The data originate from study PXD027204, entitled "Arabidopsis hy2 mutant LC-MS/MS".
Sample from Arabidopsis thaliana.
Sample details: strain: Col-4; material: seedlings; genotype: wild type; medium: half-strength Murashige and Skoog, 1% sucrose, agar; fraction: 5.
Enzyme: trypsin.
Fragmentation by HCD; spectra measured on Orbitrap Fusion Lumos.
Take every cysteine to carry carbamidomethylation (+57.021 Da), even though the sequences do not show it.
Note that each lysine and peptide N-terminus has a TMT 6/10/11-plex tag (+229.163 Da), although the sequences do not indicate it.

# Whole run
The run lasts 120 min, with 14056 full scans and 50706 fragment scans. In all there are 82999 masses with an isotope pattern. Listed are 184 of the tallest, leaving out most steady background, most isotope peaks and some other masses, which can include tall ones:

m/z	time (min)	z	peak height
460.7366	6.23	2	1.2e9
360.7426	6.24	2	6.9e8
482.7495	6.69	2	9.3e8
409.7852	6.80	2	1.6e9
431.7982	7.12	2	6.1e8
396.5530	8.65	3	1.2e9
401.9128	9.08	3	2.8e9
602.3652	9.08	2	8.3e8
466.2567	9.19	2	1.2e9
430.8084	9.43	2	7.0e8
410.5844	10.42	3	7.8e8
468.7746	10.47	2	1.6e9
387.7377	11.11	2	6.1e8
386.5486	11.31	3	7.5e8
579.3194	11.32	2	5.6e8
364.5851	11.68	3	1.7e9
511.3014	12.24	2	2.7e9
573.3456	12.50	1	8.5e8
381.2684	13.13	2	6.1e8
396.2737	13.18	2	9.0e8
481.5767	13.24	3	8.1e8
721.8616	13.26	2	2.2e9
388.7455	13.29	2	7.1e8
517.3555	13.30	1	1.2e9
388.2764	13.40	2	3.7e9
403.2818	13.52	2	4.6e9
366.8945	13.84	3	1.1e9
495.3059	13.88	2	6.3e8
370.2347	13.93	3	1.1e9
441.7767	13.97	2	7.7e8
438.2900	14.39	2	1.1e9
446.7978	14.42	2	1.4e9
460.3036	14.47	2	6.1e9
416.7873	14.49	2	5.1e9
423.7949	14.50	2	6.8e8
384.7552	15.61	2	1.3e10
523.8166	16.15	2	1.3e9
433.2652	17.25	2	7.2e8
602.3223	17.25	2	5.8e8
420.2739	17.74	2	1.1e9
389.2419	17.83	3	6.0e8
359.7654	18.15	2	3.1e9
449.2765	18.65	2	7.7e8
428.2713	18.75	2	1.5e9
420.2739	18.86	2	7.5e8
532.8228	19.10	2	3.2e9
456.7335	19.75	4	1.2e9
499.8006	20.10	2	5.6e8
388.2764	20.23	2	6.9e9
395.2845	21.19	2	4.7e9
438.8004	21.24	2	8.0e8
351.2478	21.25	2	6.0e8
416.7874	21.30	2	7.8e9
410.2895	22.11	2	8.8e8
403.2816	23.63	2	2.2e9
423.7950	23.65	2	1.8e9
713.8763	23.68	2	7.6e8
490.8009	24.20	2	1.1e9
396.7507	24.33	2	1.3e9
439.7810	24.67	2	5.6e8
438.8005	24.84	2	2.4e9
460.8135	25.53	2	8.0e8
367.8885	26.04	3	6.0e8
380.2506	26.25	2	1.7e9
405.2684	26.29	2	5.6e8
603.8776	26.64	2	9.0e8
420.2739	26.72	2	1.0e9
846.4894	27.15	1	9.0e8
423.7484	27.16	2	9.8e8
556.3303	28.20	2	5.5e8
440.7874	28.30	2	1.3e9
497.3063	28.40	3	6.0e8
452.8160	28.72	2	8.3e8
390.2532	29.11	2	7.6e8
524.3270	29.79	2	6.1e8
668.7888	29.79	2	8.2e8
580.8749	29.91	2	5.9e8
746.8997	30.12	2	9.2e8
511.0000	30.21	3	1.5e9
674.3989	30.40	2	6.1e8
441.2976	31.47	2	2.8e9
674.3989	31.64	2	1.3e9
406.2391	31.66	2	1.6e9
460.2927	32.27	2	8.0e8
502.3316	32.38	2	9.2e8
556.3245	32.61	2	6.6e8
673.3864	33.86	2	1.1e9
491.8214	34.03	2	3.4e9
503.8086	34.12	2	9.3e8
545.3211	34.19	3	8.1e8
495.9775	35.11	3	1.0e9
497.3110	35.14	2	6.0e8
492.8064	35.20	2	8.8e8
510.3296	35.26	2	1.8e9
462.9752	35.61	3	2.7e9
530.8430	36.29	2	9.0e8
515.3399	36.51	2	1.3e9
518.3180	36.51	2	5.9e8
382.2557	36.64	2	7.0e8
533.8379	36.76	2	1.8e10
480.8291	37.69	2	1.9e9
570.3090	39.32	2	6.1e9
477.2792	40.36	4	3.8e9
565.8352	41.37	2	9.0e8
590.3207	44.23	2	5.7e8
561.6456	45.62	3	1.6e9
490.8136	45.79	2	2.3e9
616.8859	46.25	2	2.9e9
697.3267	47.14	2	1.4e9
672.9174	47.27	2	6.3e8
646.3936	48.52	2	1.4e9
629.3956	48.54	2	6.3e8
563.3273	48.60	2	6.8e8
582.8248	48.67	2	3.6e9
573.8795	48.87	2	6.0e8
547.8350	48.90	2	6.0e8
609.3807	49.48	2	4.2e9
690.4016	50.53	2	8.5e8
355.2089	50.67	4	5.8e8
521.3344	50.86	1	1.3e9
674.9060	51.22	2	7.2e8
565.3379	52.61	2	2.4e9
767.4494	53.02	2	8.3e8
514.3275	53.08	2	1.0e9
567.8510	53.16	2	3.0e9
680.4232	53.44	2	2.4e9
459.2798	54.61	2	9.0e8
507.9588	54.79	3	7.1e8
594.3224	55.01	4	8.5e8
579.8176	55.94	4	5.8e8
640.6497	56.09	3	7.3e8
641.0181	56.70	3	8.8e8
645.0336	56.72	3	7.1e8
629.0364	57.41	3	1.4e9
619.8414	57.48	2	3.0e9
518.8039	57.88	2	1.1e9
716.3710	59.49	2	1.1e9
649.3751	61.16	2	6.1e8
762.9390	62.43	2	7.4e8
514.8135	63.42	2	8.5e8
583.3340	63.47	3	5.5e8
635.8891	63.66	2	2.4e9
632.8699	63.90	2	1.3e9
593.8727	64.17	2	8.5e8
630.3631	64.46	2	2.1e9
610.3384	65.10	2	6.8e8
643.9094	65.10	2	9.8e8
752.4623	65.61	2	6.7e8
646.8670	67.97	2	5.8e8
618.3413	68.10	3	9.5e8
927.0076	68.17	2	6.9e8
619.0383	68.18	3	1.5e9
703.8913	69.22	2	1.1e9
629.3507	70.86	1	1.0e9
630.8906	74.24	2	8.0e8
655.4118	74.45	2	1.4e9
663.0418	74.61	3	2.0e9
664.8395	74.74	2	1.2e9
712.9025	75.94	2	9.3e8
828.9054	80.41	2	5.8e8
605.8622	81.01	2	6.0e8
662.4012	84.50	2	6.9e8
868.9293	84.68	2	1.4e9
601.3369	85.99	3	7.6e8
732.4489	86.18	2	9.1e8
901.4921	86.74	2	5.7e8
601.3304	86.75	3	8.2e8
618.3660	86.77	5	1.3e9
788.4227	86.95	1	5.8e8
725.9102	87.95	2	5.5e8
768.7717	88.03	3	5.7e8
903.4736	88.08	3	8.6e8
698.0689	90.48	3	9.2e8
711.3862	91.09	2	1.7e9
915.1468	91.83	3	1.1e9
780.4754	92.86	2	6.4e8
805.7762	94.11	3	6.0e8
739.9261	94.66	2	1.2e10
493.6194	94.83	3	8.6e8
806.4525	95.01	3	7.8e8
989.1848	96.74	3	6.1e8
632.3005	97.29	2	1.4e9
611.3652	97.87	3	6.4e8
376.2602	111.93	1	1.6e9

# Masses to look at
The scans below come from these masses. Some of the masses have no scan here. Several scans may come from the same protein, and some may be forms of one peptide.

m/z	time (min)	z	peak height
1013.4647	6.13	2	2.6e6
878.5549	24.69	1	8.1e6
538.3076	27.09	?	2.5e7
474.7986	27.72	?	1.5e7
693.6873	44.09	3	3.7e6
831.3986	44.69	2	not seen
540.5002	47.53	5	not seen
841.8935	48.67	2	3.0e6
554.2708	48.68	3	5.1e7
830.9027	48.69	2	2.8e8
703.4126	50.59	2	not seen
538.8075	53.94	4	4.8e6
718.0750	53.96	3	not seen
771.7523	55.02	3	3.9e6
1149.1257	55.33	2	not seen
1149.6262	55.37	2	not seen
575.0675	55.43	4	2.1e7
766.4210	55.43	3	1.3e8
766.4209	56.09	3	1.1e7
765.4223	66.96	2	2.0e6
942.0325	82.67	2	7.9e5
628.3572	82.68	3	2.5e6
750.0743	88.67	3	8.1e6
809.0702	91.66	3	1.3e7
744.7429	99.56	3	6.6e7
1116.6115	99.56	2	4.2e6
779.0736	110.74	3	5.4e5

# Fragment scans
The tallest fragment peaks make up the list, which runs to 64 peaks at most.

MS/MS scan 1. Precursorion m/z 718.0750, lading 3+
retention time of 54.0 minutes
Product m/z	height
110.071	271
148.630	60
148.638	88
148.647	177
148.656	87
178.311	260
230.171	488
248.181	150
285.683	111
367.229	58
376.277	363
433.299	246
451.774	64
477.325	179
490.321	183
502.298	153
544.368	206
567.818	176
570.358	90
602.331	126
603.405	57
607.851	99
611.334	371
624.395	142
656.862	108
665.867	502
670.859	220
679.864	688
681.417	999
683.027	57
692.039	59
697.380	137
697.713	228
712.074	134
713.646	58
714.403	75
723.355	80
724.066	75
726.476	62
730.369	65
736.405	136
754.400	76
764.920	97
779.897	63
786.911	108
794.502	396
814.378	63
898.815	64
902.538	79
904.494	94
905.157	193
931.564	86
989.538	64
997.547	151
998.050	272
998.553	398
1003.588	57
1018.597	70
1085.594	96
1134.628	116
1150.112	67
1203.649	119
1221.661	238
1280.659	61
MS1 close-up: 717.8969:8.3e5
Fragment assignments:
m/z 376.277: y1
m/z 477.325: y2
m/z 624.395: y3
m/z 681.417: y4
m/z 794.502: y5
m/z 931.564: y6
m/z 1018.597: y7
m/z 902.538: b4
m/z 451.774: b4(2+)
m/z 1003.588: b5
m/z 502.298: b5(2+)
m/z 1134.628: b6
m/z 567.818: b6(2+)
m/z 1221.661: b7
m/z 611.334: b7(2+)
m/z 679.864: b8(2+)
m/z 736.405: b9(2+)
m/z 764.920: b10(2+)
m/z 1203.649: b7-H2O
m/z 602.331: b7-H2O(2+)
m/z 670.859: b8-H2O(2+)
m/z 712.074: parent-H2O(3+)
m/z 110.071: imm(H)
m/z 230.171: tag ion
Suggested sequence: KGEETMSHIGFTK
Probability: 99%

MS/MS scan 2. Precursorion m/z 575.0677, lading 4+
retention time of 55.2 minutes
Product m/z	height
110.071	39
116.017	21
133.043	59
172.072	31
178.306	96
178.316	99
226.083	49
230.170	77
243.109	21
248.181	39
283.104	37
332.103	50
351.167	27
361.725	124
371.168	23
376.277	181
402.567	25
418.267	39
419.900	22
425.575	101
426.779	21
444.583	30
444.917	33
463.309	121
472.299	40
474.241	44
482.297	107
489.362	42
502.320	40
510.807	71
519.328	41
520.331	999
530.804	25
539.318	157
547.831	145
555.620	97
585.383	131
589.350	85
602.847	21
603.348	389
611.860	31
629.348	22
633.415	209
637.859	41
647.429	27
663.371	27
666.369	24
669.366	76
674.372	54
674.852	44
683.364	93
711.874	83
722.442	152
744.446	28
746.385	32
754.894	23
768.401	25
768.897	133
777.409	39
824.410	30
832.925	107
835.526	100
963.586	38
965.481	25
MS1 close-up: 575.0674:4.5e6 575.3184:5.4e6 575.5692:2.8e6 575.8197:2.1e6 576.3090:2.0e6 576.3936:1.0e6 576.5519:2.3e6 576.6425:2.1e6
Fragment assignments:
m/z 376.277: y1
m/z 463.309: y2
m/z 520.331: y3
m/z 633.415: y4
m/z 472.299: b2
m/z 585.383: b3
m/z 722.442: b4
m/z 361.725: b4(2+)
m/z 835.526: b5
m/z 418.267: b5(2+)
m/z 963.586: b6
m/z 482.297: b6(2+)
m/z 510.807: b7(2+)
m/z 539.318: b8(2+)
m/z 603.348: b9(2+)
m/z 683.364: b10(2+)
m/z 711.874: b11(2+)
m/z 768.897: b12(2+)
m/z 832.925: b13(2+)
m/z 502.320: y3-H2O
m/z 744.446: y5-NH3
m/z 530.804: b8-NH3(2+)
m/z 674.852: b10-NH3(2+)
m/z 824.410: b13-NH3(2+)
m/z 172.072: internal-GN
m/z 243.109: internal-NQ
m/z 332.103: internal-CGN
m/z 371.168: internal-QGGQ
m/z 110.071: imm(H)
m/z 133.043: imm(C(cam))
m/z 230.170: tag ion
Suggested sequence: EILHIQGGQCGNQIGSK
Probability: 99%

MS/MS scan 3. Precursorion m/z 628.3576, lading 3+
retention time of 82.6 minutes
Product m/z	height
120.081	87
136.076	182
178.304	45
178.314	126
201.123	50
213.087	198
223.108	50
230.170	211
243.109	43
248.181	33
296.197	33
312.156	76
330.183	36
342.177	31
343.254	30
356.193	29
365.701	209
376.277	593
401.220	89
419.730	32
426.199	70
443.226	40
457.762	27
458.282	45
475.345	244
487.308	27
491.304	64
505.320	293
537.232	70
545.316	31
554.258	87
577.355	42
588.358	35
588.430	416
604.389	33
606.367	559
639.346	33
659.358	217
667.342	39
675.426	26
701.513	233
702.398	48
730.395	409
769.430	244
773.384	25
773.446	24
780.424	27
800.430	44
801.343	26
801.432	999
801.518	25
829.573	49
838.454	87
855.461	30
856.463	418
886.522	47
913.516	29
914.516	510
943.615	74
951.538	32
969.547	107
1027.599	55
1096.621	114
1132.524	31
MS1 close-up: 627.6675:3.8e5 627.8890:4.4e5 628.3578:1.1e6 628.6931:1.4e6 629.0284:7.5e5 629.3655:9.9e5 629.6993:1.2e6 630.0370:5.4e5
Fragment assignments:
m/z 376.277: y1
m/z 505.320: y2
m/z 606.367: y3
m/z 769.430: y4
m/z 856.463: y5
m/z 969.547: y6
m/z 343.254: b1
m/z 458.282: b2
m/z 545.316: b3
m/z 659.358: b4
m/z 730.395: b5
m/z 801.432: b6
m/z 914.516: b7
m/z 1027.599: b8
m/z 487.308: y2-H2O
m/z 588.358: y3-H2O
m/z 838.454: y5-H2O
m/z 419.730: y5-H2O(2+)
m/z 951.538: y6-H2O
m/z 1096.621: b9-H2O
m/z 702.398: a5
m/z 886.522: a7
m/z 201.123: internal-LS
m/z 136.076: imm(Y)
m/z 230.170: tag ion
Suggested sequence: LDSNAALLSYTEK
Probability: 99%

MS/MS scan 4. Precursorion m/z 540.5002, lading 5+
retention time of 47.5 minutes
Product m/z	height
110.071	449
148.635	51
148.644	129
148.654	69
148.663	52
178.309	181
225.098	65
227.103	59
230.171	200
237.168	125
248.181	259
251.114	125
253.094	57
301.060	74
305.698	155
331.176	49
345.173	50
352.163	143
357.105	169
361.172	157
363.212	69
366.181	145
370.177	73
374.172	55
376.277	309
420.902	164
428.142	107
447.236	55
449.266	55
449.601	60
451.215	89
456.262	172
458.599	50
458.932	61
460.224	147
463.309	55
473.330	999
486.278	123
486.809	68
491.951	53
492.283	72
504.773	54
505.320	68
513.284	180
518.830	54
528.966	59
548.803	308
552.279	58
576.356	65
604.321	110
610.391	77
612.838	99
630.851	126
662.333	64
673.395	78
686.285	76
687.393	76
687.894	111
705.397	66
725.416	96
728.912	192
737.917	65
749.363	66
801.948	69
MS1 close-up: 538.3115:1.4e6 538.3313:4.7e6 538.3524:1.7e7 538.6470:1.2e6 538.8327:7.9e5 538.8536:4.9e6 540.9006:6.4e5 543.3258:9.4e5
Fragment assignments: nothing assigned
Suggested sequence: no reliable match

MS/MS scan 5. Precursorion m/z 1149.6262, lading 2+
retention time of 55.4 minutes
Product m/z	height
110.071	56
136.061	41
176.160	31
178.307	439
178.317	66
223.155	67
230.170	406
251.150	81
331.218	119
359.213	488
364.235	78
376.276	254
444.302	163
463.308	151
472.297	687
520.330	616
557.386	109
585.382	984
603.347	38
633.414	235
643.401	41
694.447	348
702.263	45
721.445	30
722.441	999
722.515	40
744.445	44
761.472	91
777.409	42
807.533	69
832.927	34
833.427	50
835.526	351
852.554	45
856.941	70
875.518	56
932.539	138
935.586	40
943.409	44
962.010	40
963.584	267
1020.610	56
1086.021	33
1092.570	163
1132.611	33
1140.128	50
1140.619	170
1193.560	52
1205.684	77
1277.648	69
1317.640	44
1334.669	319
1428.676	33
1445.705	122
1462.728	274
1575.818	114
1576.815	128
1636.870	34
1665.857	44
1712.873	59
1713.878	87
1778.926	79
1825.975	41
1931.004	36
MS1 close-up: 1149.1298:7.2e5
Fragment assignments:
m/z 376.276: y1
m/z 463.308: y2
m/z 520.330: y3
m/z 633.414: y4
m/z 761.472: y5
m/z 875.518: y6
m/z 932.539: y7
m/z 1092.570: y8
m/z 1277.648: y10
m/z 1334.669: y11
m/z 1462.728: y12
m/z 1575.818: y13
m/z 1712.873: y14
m/z 856.941: y14(2+)
m/z 359.213: b1
m/z 472.297: b2
m/z 585.382: b3
m/z 722.441: b4
m/z 835.526: b5
m/z 963.584: b6
m/z 1020.610: b7
m/z 1205.684: b9
m/z 603.347: b9(2+)
m/z 832.927: b13(2+)
m/z 744.445: y5-NH3
m/z 1317.640: y11-NH3
m/z 1445.705: y12-NH3
m/z 331.218: a1
m/z 444.302: a2
m/z 557.386: a3
m/z 694.447: a4
m/z 807.533: a5
m/z 935.586: a6
m/z 1140.128: parent-H2O(2+)
m/z 1140.619: parent-NH3(2+)
m/z 223.155: internal-LH-CO
m/z 251.150: internal-LH
m/z 364.235: internal-ILH
m/z 110.071: imm(H)
m/z 230.170: tag ion
m/z 833.427: b13(2+) M+1
m/z 1576.815: y13 M+1
m/z 1713.878: y14 M+1
Suggested sequence: EILHIQGGQCGNQIGSK picked at isotope +1
Probability: 99%

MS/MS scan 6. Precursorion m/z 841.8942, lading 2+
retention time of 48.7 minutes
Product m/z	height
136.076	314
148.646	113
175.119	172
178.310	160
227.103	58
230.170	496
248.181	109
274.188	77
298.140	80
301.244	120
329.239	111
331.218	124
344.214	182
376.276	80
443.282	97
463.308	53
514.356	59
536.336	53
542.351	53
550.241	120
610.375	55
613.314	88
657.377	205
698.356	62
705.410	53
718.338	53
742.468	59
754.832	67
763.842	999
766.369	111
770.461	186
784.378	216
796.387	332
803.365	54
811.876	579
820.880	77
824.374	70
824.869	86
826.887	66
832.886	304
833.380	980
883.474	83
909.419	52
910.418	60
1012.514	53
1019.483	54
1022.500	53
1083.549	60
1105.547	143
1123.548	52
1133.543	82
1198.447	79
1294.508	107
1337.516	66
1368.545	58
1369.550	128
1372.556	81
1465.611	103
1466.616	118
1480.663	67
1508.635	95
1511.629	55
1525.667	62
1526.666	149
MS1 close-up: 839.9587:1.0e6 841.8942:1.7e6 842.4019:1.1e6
Fragment assignments:
m/z 175.119: y1
m/z 550.241: y5
m/z 329.239: b1
m/z 443.282: b2
m/z 542.351: b3
m/z 705.410: b4
m/z 1133.543: b7
m/z 1337.516: y11-NH3
m/z 301.244: a1
m/z 514.356: a3
m/z 1105.547: a7
m/z 832.886: parent-H2O(2+)
m/z 833.380: parent-NH3(2+)
m/z 136.076: imm(Y)
m/z 230.170: tag ion
Suggested sequence: VNVYYNEASCGR + a sodium ion in place of a proton (+21.982 Da) (site open)
Probability: 65%

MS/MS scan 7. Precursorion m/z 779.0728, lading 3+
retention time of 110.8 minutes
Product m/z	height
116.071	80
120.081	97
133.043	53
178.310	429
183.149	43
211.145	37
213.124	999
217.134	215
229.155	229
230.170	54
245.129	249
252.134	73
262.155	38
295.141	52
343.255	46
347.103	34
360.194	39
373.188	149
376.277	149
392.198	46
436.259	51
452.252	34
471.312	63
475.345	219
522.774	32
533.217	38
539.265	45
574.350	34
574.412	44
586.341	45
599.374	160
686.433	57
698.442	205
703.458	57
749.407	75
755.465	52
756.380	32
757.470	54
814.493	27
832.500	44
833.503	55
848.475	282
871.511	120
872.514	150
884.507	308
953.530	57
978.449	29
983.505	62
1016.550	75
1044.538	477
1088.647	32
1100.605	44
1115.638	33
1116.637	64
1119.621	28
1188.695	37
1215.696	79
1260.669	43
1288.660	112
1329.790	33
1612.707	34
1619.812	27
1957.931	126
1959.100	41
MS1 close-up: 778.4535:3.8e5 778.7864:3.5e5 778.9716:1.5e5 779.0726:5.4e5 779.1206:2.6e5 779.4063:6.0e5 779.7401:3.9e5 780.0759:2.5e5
Fragment assignments: nothing assigned
Suggested sequence: unidentified
Some peaks fit a peptide that may have been co-isolated: QLDYVPATISALEEVVK [z=3] - y1 376.277, b2 471.312, y2 475.345, y3 574.412, b3 586.341, y4 703.458, b4 749.407, y5 832.500, b5 848.475

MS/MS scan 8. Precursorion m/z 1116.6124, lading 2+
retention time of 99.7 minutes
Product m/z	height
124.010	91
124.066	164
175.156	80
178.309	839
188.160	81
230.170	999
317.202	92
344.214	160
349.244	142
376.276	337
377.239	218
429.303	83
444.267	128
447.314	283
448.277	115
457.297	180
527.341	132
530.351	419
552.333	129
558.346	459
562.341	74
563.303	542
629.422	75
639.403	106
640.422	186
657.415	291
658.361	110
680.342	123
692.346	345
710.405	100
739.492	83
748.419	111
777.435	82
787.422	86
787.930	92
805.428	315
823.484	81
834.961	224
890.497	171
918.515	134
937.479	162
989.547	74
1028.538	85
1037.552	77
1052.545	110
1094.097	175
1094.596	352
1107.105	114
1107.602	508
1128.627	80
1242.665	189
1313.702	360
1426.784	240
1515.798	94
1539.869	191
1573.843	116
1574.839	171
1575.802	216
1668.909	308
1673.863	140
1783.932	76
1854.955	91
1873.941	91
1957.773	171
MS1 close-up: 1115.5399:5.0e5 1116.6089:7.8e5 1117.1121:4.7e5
Fragment assignments:
m/z 376.276: y1
m/z 447.314: y2
m/z 562.341: y3
m/z 748.419: y4
m/z 1575.802: y11
m/z 344.214: b1
m/z 457.297: b2
m/z 558.346: b3
m/z 657.415: b4
m/z 639.403: b4-H2O
m/z 429.303: a2
m/z 530.351: a3
m/z 629.422: a4
m/z 1107.602: parent-H2O(2+)
m/z 230.170: tag ion
Suggested sequence: NLTVPELTQQMWDAK
Probability: 99%

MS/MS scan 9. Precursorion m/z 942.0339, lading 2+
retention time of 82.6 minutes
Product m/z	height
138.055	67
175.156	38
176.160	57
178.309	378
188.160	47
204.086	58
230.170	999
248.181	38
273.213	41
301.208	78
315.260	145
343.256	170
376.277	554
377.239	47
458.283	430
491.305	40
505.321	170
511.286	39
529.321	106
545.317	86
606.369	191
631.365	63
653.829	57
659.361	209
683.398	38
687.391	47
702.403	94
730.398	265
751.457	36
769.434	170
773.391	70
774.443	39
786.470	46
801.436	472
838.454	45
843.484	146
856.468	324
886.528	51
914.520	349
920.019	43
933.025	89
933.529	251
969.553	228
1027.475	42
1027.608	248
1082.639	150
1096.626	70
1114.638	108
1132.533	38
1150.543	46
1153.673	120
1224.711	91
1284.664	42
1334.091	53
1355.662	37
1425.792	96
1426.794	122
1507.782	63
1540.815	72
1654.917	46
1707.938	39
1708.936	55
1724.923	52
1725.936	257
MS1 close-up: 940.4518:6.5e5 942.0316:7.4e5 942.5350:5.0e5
The same neutral mass as scan 3, in a different charge state and at about the same time. The peaks in common include scan 3's b7, b8, y1, y2, y3, y4, y5 and y6.
Fragment assignments:
m/z 376.277: y1
m/z 505.321: y2
m/z 606.369: y3
m/z 769.434: y4
m/z 856.468: y5
m/z 969.553: y6
m/z 1082.639: y7
m/z 1153.673: y8
m/z 1224.711: y9
m/z 1425.792: y11
m/z 1540.815: y12
m/z 343.256: b1
m/z 458.283: b2
m/z 545.317: b3
m/z 659.361: b4
m/z 730.398: b5
m/z 801.436: b6
m/z 914.520: b7
m/z 1027.608: b8
m/z 1114.638: b9
m/z 1507.782: b12
m/z 838.454: y5-H2O
m/z 1096.626: b9-H2O
m/z 315.260: a1
m/z 631.365: a4
m/z 702.403: a5
m/z 886.528: a7
m/z 933.025: parent-H2O(2+)
m/z 933.529: parent-NH3(2+)
m/z 230.170: tag ion
m/z 1426.794: y11 M+1
Suggested sequence: LDSNAALLSYTEK
Probability: 99%

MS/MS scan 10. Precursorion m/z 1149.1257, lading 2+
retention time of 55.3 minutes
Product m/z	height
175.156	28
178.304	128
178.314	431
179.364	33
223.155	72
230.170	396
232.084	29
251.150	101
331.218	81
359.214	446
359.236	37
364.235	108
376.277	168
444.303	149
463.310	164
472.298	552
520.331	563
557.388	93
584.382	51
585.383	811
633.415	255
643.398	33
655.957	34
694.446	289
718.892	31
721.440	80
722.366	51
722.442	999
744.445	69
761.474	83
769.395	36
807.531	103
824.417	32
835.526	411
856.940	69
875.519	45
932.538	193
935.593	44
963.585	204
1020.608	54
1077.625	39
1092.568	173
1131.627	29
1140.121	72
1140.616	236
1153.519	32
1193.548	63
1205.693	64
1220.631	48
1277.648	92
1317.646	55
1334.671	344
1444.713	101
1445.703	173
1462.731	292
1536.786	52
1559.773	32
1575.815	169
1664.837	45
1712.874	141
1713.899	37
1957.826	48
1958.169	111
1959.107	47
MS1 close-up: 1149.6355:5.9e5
Same neutral mass as scan 2, at another charge and at about the same time. Shared peaks include that scan's b3, b4, b5, b6, y1, y2, y3 and y4.
Fragment assignments:
m/z 376.277: y1
m/z 463.310: y2
m/z 520.331: y3
m/z 633.415: y4
m/z 761.474: y5
m/z 875.519: y6
m/z 932.538: y7
m/z 1092.568: y8
m/z 1220.631: y9
m/z 1277.648: y10
m/z 1334.671: y11
m/z 1462.731: y12
m/z 1575.815: y13
m/z 1712.874: y14
m/z 856.940: y14(2+)
m/z 359.214: b1
m/z 472.298: b2
m/z 585.383: b3
m/z 722.442: b4
m/z 835.526: b5
m/z 963.585: b6
m/z 1020.608: b7
m/z 1077.625: b8
m/z 1205.693: b9
m/z 1536.786: b12
m/z 1664.837: b13
m/z 744.445: y5-NH3
m/z 1317.646: y11-NH3
m/z 1444.713: y12-H2O
m/z 1445.703: y12-NH3
m/z 824.417: b13-NH3(2+)
m/z 331.218: a1
m/z 444.303: a2
m/z 557.388: a3
m/z 694.446: a4
m/z 807.531: a5
m/z 935.593: a6
m/z 1140.121: parent-H2O(2+)
m/z 1140.616: parent-NH3(2+)
m/z 223.155: internal-LH-CO
m/z 251.150: internal-LH
m/z 364.235: internal-ILH
m/z 230.170: tag ion
Suggested sequence: EILHIQGGQCGNQIGSK
Probability: 99%

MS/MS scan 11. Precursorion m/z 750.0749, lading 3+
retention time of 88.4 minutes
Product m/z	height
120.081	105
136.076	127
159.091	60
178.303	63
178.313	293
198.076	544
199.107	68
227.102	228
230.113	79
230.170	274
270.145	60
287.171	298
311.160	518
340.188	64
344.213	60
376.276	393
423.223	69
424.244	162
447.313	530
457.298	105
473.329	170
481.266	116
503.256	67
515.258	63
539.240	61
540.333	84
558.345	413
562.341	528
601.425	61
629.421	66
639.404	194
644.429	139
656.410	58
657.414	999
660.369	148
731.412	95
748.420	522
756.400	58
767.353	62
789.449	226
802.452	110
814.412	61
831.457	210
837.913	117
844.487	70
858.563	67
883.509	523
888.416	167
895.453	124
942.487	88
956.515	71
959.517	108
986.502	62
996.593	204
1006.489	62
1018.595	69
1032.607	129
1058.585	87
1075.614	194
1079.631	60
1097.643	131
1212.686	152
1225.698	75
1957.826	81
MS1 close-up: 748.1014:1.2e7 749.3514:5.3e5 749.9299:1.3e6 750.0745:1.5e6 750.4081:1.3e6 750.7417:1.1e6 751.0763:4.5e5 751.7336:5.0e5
Against scan 8, the neutral mass is about 15.99 Da heavier. Shared peaks include scan 8's b1, b2, b3, b4, y1, y2, y3 and y4.
Fragment assignments:
m/z 376.276: y1
m/z 447.313: y2
m/z 562.341: y3
m/z 748.420: y4
m/z 895.453: y5
m/z 344.213: b1
m/z 457.298: b2
m/z 558.345: b3
m/z 657.414: b4
m/z 883.509: b6
m/z 996.593: b7
m/z 1097.643: b8
m/z 1225.698: b9
m/z 831.457: y5-CH4SO
m/z 959.517: y6-CH4SO
m/z 1006.489: y6-NH3
m/z 503.256: y6-H2O(2+)
m/z 540.333: b3-H2O
m/z 639.404: b4-H2O
m/z 1079.631: b8-H2O
m/z 629.421: a4
m/z 199.107: internal-PE-CO
m/z 227.102: internal-PE
m/z 230.113: internal-TQ
m/z 340.188: internal-PEL
m/z 159.091: imm(W)
m/z 230.170: tag ion
Suggested sequence: NLTVPELTQQM(+15.99)WDAK
Probability: 99%

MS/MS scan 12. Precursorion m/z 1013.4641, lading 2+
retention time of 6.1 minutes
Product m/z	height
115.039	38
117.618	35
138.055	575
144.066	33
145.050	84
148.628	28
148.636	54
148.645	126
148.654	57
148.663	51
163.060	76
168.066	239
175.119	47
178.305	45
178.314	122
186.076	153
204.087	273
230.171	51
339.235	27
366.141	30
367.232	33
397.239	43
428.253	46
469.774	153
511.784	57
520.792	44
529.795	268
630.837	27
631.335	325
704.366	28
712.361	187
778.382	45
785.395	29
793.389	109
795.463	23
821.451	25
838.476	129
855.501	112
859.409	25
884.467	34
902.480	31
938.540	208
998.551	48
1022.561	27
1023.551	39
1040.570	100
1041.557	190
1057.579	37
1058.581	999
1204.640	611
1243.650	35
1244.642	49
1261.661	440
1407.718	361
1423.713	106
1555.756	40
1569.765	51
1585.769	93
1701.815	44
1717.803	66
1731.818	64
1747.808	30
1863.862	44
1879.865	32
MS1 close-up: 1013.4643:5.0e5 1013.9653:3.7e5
Fragment assignments: nothing assigned
Suggested sequence: unknown

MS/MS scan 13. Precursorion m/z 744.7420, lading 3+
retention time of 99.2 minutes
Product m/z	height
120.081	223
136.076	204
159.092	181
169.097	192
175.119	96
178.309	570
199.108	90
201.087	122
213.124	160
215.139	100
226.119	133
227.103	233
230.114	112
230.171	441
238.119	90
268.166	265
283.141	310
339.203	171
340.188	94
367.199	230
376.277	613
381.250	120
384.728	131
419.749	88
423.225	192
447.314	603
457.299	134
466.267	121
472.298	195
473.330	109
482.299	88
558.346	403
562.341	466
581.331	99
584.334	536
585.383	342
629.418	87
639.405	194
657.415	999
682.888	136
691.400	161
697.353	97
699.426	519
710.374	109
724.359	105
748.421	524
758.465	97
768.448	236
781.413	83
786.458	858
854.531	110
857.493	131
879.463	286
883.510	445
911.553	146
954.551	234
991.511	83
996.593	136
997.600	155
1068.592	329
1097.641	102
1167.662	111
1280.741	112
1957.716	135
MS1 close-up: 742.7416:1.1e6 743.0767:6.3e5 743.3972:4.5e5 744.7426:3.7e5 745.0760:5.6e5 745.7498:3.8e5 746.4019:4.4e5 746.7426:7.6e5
The same neutral mass as scan 8, at another charge. Shared peaks include scan 8's b2, b3, b4, y1, y2, y3 and y4.
Fragment assignments:
m/z 376.277: y1
m/z 447.314: y2
m/z 562.341: y3
m/z 748.421: y4
m/z 879.463: y5
m/z 457.299: b2
m/z 558.346: b3
m/z 657.415: b4
m/z 883.510: b6
m/z 996.593: b7
m/z 1097.641: b8
m/z 639.405: b4-H2O
m/z 629.418: a4
m/z 340.188: internal-PEL
m/z 697.353: internal-PELTQQ
m/z 159.092: imm(W)
m/z 230.171: tag ion
m/z 997.600: b7 M+1
Suggested sequence: NLTVPELTQQMWDAK
Probability: 98%

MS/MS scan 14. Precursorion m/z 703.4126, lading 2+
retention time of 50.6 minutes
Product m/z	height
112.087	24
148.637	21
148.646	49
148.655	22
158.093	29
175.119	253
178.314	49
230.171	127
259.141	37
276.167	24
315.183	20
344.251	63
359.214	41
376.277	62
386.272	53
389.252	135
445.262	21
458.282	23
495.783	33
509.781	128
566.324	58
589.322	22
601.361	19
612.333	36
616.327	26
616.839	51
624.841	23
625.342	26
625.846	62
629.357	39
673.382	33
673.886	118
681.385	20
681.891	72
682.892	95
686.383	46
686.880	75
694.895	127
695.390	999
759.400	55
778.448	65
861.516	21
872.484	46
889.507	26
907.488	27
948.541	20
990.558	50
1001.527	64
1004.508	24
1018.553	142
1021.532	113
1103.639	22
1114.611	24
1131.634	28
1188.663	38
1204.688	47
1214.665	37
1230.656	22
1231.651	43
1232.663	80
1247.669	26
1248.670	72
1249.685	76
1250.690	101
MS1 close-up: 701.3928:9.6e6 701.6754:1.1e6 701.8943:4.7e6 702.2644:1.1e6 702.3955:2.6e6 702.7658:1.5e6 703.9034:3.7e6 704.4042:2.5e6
Fragment assignments:
m/z 376.277: y1
m/z 948.541: y6
m/z 359.214: b1
m/z 458.282: b2
m/z 589.322: b3
m/z 694.895: parent-NH3(2+)
m/z 230.171: tag ion
Suggested sequence: EVMQEAIK
Probability: 90%
Probably mixed in: RNEFIELTR [z=2] - y1 175.119, y2 276.167, y3 389.252, b3 629.357, y6 778.448, b5 889.507, y7 907.488, b6 1018.553, y8 1021.532, b7 1131.634

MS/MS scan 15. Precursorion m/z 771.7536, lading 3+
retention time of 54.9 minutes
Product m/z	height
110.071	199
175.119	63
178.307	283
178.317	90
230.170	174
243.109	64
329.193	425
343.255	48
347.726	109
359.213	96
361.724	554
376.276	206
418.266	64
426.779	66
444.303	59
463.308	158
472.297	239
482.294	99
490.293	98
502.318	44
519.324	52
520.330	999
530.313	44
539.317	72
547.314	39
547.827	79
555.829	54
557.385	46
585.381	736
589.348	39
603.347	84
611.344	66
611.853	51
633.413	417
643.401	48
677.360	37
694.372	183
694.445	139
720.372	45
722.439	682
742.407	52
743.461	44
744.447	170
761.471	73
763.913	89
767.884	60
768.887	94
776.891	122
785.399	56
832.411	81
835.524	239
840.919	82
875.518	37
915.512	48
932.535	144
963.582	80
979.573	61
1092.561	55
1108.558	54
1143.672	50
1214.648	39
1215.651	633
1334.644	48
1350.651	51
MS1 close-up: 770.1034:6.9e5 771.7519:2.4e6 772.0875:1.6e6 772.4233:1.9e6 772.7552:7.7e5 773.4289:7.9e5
Fragment assignments: nothing assigned
Suggested sequence: no reliable match

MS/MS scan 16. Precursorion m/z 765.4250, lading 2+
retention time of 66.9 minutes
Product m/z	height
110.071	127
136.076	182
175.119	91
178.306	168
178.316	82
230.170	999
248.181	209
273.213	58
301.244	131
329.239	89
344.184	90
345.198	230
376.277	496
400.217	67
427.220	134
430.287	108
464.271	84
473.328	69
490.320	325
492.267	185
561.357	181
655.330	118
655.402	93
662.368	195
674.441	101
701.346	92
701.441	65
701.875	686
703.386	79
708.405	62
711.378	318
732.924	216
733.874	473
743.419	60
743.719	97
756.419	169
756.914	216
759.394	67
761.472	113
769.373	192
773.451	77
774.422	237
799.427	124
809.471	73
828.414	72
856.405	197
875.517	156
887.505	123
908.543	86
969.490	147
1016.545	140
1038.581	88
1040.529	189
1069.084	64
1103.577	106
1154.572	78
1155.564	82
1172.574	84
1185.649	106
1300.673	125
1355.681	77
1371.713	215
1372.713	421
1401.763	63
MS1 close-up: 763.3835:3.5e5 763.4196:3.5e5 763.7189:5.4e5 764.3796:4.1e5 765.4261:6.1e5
Fragment assignments:
m/z 376.277: y1
m/z 490.320: y2
m/z 561.357: y3
m/z 674.441: y4
m/z 761.472: y5
m/z 875.517: y6
m/z 1038.581: y7
m/z 1185.649: y8
m/z 345.198: b1
m/z 492.267: b2
m/z 655.330: b3
m/z 769.373: b4
m/z 856.405: b5
m/z 969.490: b6
m/z 1040.529: b7
m/z 1154.572: b8
m/z 464.271: a2
m/z 828.414: a5
m/z 756.419: parent-H2O(2+)
m/z 756.914: parent-NH3(2+)
m/z 136.076: imm(Y)
m/z 230.170: tag ion
Suggested sequence: DFYNSLANK
Probability: 99%

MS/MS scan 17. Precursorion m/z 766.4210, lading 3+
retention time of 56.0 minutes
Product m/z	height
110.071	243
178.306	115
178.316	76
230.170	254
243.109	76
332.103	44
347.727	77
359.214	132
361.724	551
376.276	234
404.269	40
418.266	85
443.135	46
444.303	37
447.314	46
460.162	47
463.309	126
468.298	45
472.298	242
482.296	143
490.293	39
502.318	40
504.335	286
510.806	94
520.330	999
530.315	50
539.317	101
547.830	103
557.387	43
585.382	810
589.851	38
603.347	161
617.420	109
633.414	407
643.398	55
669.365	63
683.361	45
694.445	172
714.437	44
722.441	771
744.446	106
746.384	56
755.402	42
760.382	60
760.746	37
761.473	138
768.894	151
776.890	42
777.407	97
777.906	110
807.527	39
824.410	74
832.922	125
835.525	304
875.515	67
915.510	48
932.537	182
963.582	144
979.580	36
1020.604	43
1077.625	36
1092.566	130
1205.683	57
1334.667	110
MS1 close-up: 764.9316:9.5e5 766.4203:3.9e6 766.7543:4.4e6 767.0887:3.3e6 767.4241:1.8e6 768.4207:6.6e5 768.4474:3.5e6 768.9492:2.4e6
Same neutral mass as scan 2, in a different charge state. The peaks in common include scan 2's b9(2+), b10(2+), b12(2+), b13(2+), y1, y2, y3 and y4.
Fragment assignments:
m/z 376.276: y1
m/z 463.309: y2
m/z 520.330: y3
m/z 633.414: y4
m/z 761.473: y5
m/z 875.515: y6
m/z 932.537: y7
m/z 1092.566: y8
m/z 1334.667: y11
m/z 359.214: b1
m/z 472.298: b2
m/z 585.382: b3
m/z 722.441: b4
m/z 361.724: b4(2+)
m/z 835.525: b5
m/z 418.266: b5(2+)
m/z 963.582: b6
m/z 482.296: b6(2+)
m/z 1020.604: b7
m/z 510.806: b7(2+)
m/z 1077.625: b8
m/z 539.317: b8(2+)
m/z 1205.683: b9
m/z 603.347: b9(2+)
m/z 683.361: b10(2+)
m/z 768.894: b12(2+)
m/z 832.922: b13(2+)
m/z 502.318: y3-H2O
m/z 744.446: y5-NH3
m/z 915.510: y7-NH3
m/z 530.315: b8-H2O(2+)
m/z 760.382: b12-NH3(2+)
m/z 824.410: b13-NH3(2+)
m/z 444.303: a2
m/z 557.387: a3
m/z 694.445: a4
m/z 807.527: a5
m/z 760.746: parent-NH3(3+)
m/z 243.109: internal-NQ
m/z 332.103: internal-CGN
m/z 460.162: internal-QCGN
m/z 110.071: imm(H)
m/z 230.170: tag ion
Suggested sequence: EILHIQGGQCGNQIGSK
Probability: 99%

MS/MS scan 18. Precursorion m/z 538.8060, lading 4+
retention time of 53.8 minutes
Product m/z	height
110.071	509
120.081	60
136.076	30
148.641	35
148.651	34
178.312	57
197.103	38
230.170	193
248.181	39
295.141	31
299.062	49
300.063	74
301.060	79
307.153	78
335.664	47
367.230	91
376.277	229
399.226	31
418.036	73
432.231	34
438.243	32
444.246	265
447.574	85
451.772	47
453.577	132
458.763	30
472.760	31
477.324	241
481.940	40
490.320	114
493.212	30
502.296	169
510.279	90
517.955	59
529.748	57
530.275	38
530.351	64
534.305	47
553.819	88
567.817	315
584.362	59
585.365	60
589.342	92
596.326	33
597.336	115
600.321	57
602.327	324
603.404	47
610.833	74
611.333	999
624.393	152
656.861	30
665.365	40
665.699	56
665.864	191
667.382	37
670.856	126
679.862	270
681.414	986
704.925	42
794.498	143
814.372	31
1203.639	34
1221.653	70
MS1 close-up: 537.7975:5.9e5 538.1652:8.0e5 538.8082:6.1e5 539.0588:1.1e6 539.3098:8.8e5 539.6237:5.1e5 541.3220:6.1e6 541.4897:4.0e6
Same neutral mass as scan 1, in a different charge state and at about the same time. Recurring here: that scan's b7, b7(2+), b8(2+), y1, y2, y3, y4 and y5.
Fragment assignments:
m/z 376.277: y1
m/z 477.324: y2
m/z 624.393: y3
m/z 681.414: y4
m/z 794.498: y5
m/z 451.772: b4(2+)
m/z 502.296: b5(2+)
m/z 567.817: b6(2+)
m/z 1221.653: b7
m/z 611.333: b7(2+)
m/z 679.862: b8(2+)
m/z 453.577: b8(3+)
m/z 510.279: b10(3+)
m/z 1203.639: b7-H2O
m/z 602.327: b7-H2O(2+)
m/z 670.856: b8-H2O(2+)
m/z 534.305: parent-H2O(4+)
m/z 110.071: imm(H)
m/z 120.081: imm(F)
m/z 230.170: tag ion
Suggested sequence: KGEETMSHIGFTK
Probability: 99%

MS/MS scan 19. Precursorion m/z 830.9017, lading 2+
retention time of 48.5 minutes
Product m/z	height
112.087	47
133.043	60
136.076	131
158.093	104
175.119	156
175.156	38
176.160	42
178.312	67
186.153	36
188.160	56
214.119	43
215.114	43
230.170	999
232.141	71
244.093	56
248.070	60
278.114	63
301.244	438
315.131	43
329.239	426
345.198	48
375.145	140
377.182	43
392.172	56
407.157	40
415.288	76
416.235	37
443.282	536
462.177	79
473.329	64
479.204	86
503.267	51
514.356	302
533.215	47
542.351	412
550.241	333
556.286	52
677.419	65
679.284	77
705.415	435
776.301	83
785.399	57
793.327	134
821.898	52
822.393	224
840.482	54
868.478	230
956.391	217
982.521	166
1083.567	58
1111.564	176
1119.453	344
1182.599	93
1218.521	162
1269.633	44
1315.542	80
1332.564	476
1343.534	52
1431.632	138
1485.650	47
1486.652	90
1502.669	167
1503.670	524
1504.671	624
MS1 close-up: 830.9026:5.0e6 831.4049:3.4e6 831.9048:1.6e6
Fragment assignments:
m/z 175.119: y1
m/z 232.141: y2
m/z 392.172: y3
m/z 479.204: y4
m/z 550.241: y5
m/z 679.284: y6
m/z 793.327: y7
m/z 956.391: y8
m/z 1119.453: y9
m/z 1218.521: y10
m/z 1332.564: y11
m/z 329.239: b1
m/z 443.282: b2
m/z 542.351: b3
m/z 705.415: b4
m/z 868.478: b5
m/z 982.521: b6
m/z 1111.564: b7
m/z 1182.599: b8
m/z 1269.633: b9
m/z 158.093: y1-NH3
m/z 215.114: y2-NH3
m/z 375.145: y3-NH3
m/z 462.177: y4-NH3
m/z 533.215: y5-NH3
m/z 776.301: y7-NH3
m/z 1315.542: y11-NH3
m/z 301.244: a1
m/z 415.288: a2
m/z 514.356: a3
m/z 677.419: a4
m/z 840.482: a5
m/z 1083.567: a7
m/z 821.898: parent-H2O(2+)
m/z 822.393: parent-NH3(2+)
m/z 214.119: internal-NV
m/z 244.093: internal-NE
m/z 248.070: internal-SC
m/z 278.114: internal-YN
m/z 315.131: internal-NEA
m/z 377.182: internal-NVY
m/z 407.157: internal-YNE
m/z 112.087: imm(R-NH3)
m/z 133.043: imm(C(cam))
m/z 136.076: imm(Y)
m/z 230.170: tag ion
Suggested sequence: VNVYYNEASCGR
Probability: 99%

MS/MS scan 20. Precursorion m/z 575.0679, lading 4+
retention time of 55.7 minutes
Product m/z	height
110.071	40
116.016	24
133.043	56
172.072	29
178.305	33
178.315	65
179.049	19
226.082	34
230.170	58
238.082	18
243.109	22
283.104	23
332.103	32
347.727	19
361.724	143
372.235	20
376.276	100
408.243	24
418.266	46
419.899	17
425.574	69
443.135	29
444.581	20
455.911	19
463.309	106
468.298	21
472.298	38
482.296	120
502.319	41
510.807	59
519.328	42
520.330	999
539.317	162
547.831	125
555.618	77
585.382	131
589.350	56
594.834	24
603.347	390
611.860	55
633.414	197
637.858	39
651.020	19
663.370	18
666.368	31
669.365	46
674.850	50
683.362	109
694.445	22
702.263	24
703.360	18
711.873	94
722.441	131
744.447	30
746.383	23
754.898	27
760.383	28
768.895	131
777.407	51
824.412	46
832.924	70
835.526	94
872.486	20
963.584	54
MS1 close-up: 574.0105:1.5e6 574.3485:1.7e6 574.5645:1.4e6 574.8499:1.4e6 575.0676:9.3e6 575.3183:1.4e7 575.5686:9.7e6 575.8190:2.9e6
The same precursor as scan 2. The peaks in common include scan 2's b10(2+), b11(2+), b12(2+), b13(2+), y1, y2, y3 and y4.
Fragment assignments:
m/z 376.276: y1
m/z 463.309: y2
m/z 520.330: y3
m/z 633.414: y4
m/z 472.298: b2
m/z 585.382: b3
m/z 722.441: b4
m/z 361.724: b4(2+)
m/z 835.526: b5
m/z 418.266: b5(2+)
m/z 963.584: b6
m/z 482.296: b6(2+)
m/z 510.807: b7(2+)
m/z 539.317: b8(2+)
m/z 603.347: b9(2+)
m/z 683.362: b10(2+)
m/z 711.873: b11(2+)
m/z 768.895: b12(2+)
m/z 832.924: b13(2+)
m/z 502.319: y3-H2O
m/z 744.447: y5-NH3
m/z 372.235: y5-H2O(2+)
m/z 594.834: b9-NH3(2+)
m/z 674.850: b10-NH3(2+)
m/z 703.360: b11-NH3(2+)
m/z 760.383: b12-NH3(2+)
m/z 824.412: b13-NH3(2+)
m/z 694.445: a4
m/z 172.072: internal-GN
m/z 243.109: internal-NQ
m/z 332.103: internal-CGN
m/z 110.071: imm(H)
m/z 133.043: imm(C(cam))
m/z 230.170: tag ion
Suggested sequence: EILHIQGGQCGNQIGSK
Probability: 99%

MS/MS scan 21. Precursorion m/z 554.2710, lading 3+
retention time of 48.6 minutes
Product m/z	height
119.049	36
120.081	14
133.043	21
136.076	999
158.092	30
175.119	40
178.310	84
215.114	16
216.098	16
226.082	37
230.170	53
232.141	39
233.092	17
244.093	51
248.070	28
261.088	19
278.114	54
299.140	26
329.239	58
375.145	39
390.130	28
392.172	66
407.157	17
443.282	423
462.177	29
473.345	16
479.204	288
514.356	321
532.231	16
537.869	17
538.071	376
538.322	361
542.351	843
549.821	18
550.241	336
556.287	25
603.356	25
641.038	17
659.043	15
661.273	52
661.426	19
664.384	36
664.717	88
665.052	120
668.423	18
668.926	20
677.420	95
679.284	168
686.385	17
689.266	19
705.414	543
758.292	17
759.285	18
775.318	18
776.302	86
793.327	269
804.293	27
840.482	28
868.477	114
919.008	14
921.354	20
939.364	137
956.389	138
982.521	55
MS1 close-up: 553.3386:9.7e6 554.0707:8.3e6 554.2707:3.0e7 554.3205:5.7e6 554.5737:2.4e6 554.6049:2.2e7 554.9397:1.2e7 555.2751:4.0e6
The same neutral mass as scan 19, at another charge and at about the same time. Recurring here: scan 19's y1, y2, y3, y4, y5, y6, y7 and y8.
Fragment assignments:
m/z 175.119: y1
m/z 232.141: y2
m/z 392.172: y3
m/z 479.204: y4
m/z 550.241: y5
m/z 679.284: y6
m/z 793.327: y7
m/z 956.389: y8
m/z 329.239: b1
m/z 443.282: b2
m/z 542.351: b3
m/z 705.414: b4
m/z 868.477: b5
m/z 982.521: b6
m/z 158.092: y1-NH3
m/z 215.114: y2-NH3
m/z 375.145: y3-NH3
m/z 462.177: y4-NH3
m/z 532.231: y5-H2O
m/z 661.273: y6-H2O
m/z 775.318: y7-H2O
m/z 776.302: y7-NH3
m/z 939.364: y8-NH3
m/z 514.356: a3
m/z 677.420: a4
m/z 840.482: a5
m/z 216.098: internal-NE-CO
m/z 226.082: internal-NE-H2O
m/z 244.093: internal-NE
m/z 248.070: internal-SC
m/z 278.114: internal-YN
m/z 407.157: internal-YNE
m/z 133.043: imm(C(cam))
m/z 136.076: imm(Y)
m/z 230.170: tag ion
Suggested sequence: VNVYYNEASCGR
Probability: 99%

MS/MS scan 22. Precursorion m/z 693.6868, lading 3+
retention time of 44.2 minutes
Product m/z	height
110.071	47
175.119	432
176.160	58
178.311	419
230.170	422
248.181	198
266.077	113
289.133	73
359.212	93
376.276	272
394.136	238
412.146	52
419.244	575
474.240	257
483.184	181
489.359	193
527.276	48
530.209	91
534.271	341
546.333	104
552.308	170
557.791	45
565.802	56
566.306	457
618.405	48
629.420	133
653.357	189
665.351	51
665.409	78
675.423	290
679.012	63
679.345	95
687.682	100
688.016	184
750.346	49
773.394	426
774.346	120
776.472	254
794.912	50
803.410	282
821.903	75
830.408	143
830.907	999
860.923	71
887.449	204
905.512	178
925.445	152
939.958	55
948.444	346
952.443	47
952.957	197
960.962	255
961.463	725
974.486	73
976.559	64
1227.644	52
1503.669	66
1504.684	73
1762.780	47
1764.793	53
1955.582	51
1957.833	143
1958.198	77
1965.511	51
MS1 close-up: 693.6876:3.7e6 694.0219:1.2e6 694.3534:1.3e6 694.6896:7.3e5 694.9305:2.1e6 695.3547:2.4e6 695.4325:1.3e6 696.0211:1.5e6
Fragment assignments:
m/z 175.119: y1
m/z 419.244: y3
m/z 534.271: y4
m/z 750.346: y6
m/z 948.444: y8
m/z 653.357: y9(2+)
m/z 803.410: y12(2+)
m/z 860.923: y13(2+)
m/z 359.212: b1
m/z 474.240: b2
m/z 774.346: b5
m/z 566.306: b6(2+)
m/z 665.351: b8(2+)
m/z 773.394: b10(2+)
m/z 830.907: b11(2+)
m/z 887.449: b12(2+)
m/z 289.133: y2-NH3
m/z 557.791: b6-NH3(2+)
m/z 821.903: b11-H2O(2+)
m/z 687.682: parent-H2O(3+)
m/z 688.016: parent-NH3(3+)
m/z 530.209: internal-PTTDD
m/z 230.170: tag ion
Suggested sequence: EDGNEKPTTDDLMR
Probability: 99%

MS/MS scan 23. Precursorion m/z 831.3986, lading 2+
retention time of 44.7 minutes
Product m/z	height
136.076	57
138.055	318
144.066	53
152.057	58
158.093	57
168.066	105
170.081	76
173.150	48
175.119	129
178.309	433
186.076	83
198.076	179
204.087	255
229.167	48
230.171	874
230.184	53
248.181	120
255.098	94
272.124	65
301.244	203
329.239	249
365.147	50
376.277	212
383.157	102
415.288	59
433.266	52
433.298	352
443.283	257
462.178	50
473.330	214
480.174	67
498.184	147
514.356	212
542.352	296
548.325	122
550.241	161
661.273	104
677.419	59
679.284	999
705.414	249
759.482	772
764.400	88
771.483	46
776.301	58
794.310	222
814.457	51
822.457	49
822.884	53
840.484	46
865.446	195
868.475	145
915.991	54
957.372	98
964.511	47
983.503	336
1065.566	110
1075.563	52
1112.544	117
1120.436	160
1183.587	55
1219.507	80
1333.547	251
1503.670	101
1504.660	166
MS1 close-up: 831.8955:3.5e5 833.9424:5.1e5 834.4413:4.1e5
Relative to scan 21, this peptide measures about 0.99 Da heavier. The peaks in common include that scan's b1, b2, b3, b4, b5, y1, y5 and y6. Moved by the same mass: that scan's b6 to 983.503, y7 to 794.310, y8 to 957.372.
Fragment assignments:
m/z 175.119: y1
m/z 550.241: y5
m/z 679.284: y6
m/z 794.310: y7
m/z 957.372: y8
m/z 1120.436: y9
m/z 1219.507: y10
m/z 1333.547: y11
m/z 329.239: b1
m/z 443.283: b2
m/z 542.352: b3
m/z 705.414: b4
m/z 868.475: b5
m/z 983.503: b6
m/z 1112.544: b7
m/z 1183.587: b8
m/z 158.093: y1-NH3
m/z 462.178: y4-NH3
m/z 661.273: y6-H2O
m/z 776.301: y7-H2O
m/z 301.244: a1
m/z 415.288: a2
m/z 514.356: a3
m/z 677.419: a4
m/z 840.484: a5
m/z 822.884: parent-NH3(2+)
m/z 136.076: imm(Y)
m/z 230.171: tag ion
Suggested sequence: VNVYYN(+0.98)EASCGR
Probability: 99%

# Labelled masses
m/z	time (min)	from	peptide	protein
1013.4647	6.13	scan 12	not assigned	-
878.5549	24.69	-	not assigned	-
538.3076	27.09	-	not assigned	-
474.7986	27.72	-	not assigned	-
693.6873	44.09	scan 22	EDGNEKPTTDDLMR	isocitrate dehydrogenase (NADP(+)) (A0A7G2E0U0)
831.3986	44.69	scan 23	VNVYYN(+0.98)EASCGR	TUBB7 (or a close relative)
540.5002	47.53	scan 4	not assigned	-
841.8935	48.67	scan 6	VNVYYNEASCGR and a sodium ion in place of a proton (+21.982 Da), position not fixed by the fragments (uncertain)	TUBB7 (or a close relative), if the peptide is right
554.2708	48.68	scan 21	VNVYYNEASCGR	TUBB7 (or a close relative)
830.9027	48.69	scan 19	VNVYYNEASCGR	TUBB7 (or a close relative)
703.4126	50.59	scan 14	EVMQEAIK	isocitrate dehydrogenase (NADP(+)) (A0A7G2E0U0)
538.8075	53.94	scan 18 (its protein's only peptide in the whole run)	KGEETMSHIGFTK	DOX1 (rests on one peptide)
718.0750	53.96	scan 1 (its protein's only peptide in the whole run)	KGEETMSHIGFTK	DOX1 (rests on one peptide)
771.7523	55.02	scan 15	not assigned	-
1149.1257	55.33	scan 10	EILHIQGGQCGNQIGSK	TUBB7 (or a close relative)
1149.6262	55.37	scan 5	EILHIQGGQCGNQIGSK picked at isotope +1	TUBB7 (or a close relative)
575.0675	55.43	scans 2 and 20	EILHIQGGQCGNQIGSK	TUBB7 (or a close relative)
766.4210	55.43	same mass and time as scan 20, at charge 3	EILHIQGGQCGNQIGSK	TUBB7 (or a close relative)
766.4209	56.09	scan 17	EILHIQGGQCGNQIGSK	TUBB7 (or a close relative)
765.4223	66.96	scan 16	DFYNSLANK	isocitrate dehydrogenase (NADP(+)) (A0A7G2E0U0)
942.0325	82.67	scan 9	LDSNAALLSYTEK	isocitrate dehydrogenase (NADP(+)) (A0A7G2E0U0)
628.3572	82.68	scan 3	LDSNAALLSYTEK	isocitrate dehydrogenase (NADP(+)) (A0A7G2E0U0)
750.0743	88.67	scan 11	NLTVPELTQQM(+15.99)WDAK	TUBB7
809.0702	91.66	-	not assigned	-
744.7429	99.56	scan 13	NLTVPELTQQMWDAK	TUBB7
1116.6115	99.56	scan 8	NLTVPELTQQMWDAK	TUBB7
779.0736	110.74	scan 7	not assigned	-

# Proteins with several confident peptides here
- Scans 2, 5, 8, 10, 11, 13, 17, 19, 20, 21 and 23: 3 peptides of Tubulin beta-7 chain (TUBB7, P29515). These scans cover residues 3-19, 47-58 and 283-297 of its 449 residues. 2 of the peptides could also come from a close relative. Scan 6 may belong here too.
- Scans 3, 9, 14, 16 and 22: 4 peptides of isocitrate dehydrogenase (NADP(+)) (AT9943_LOCUS3897, A0A7G2E0U0). These scans cover residues 347-359, 539-547, 990-1003 and 1170-1177 of its 1637 residues.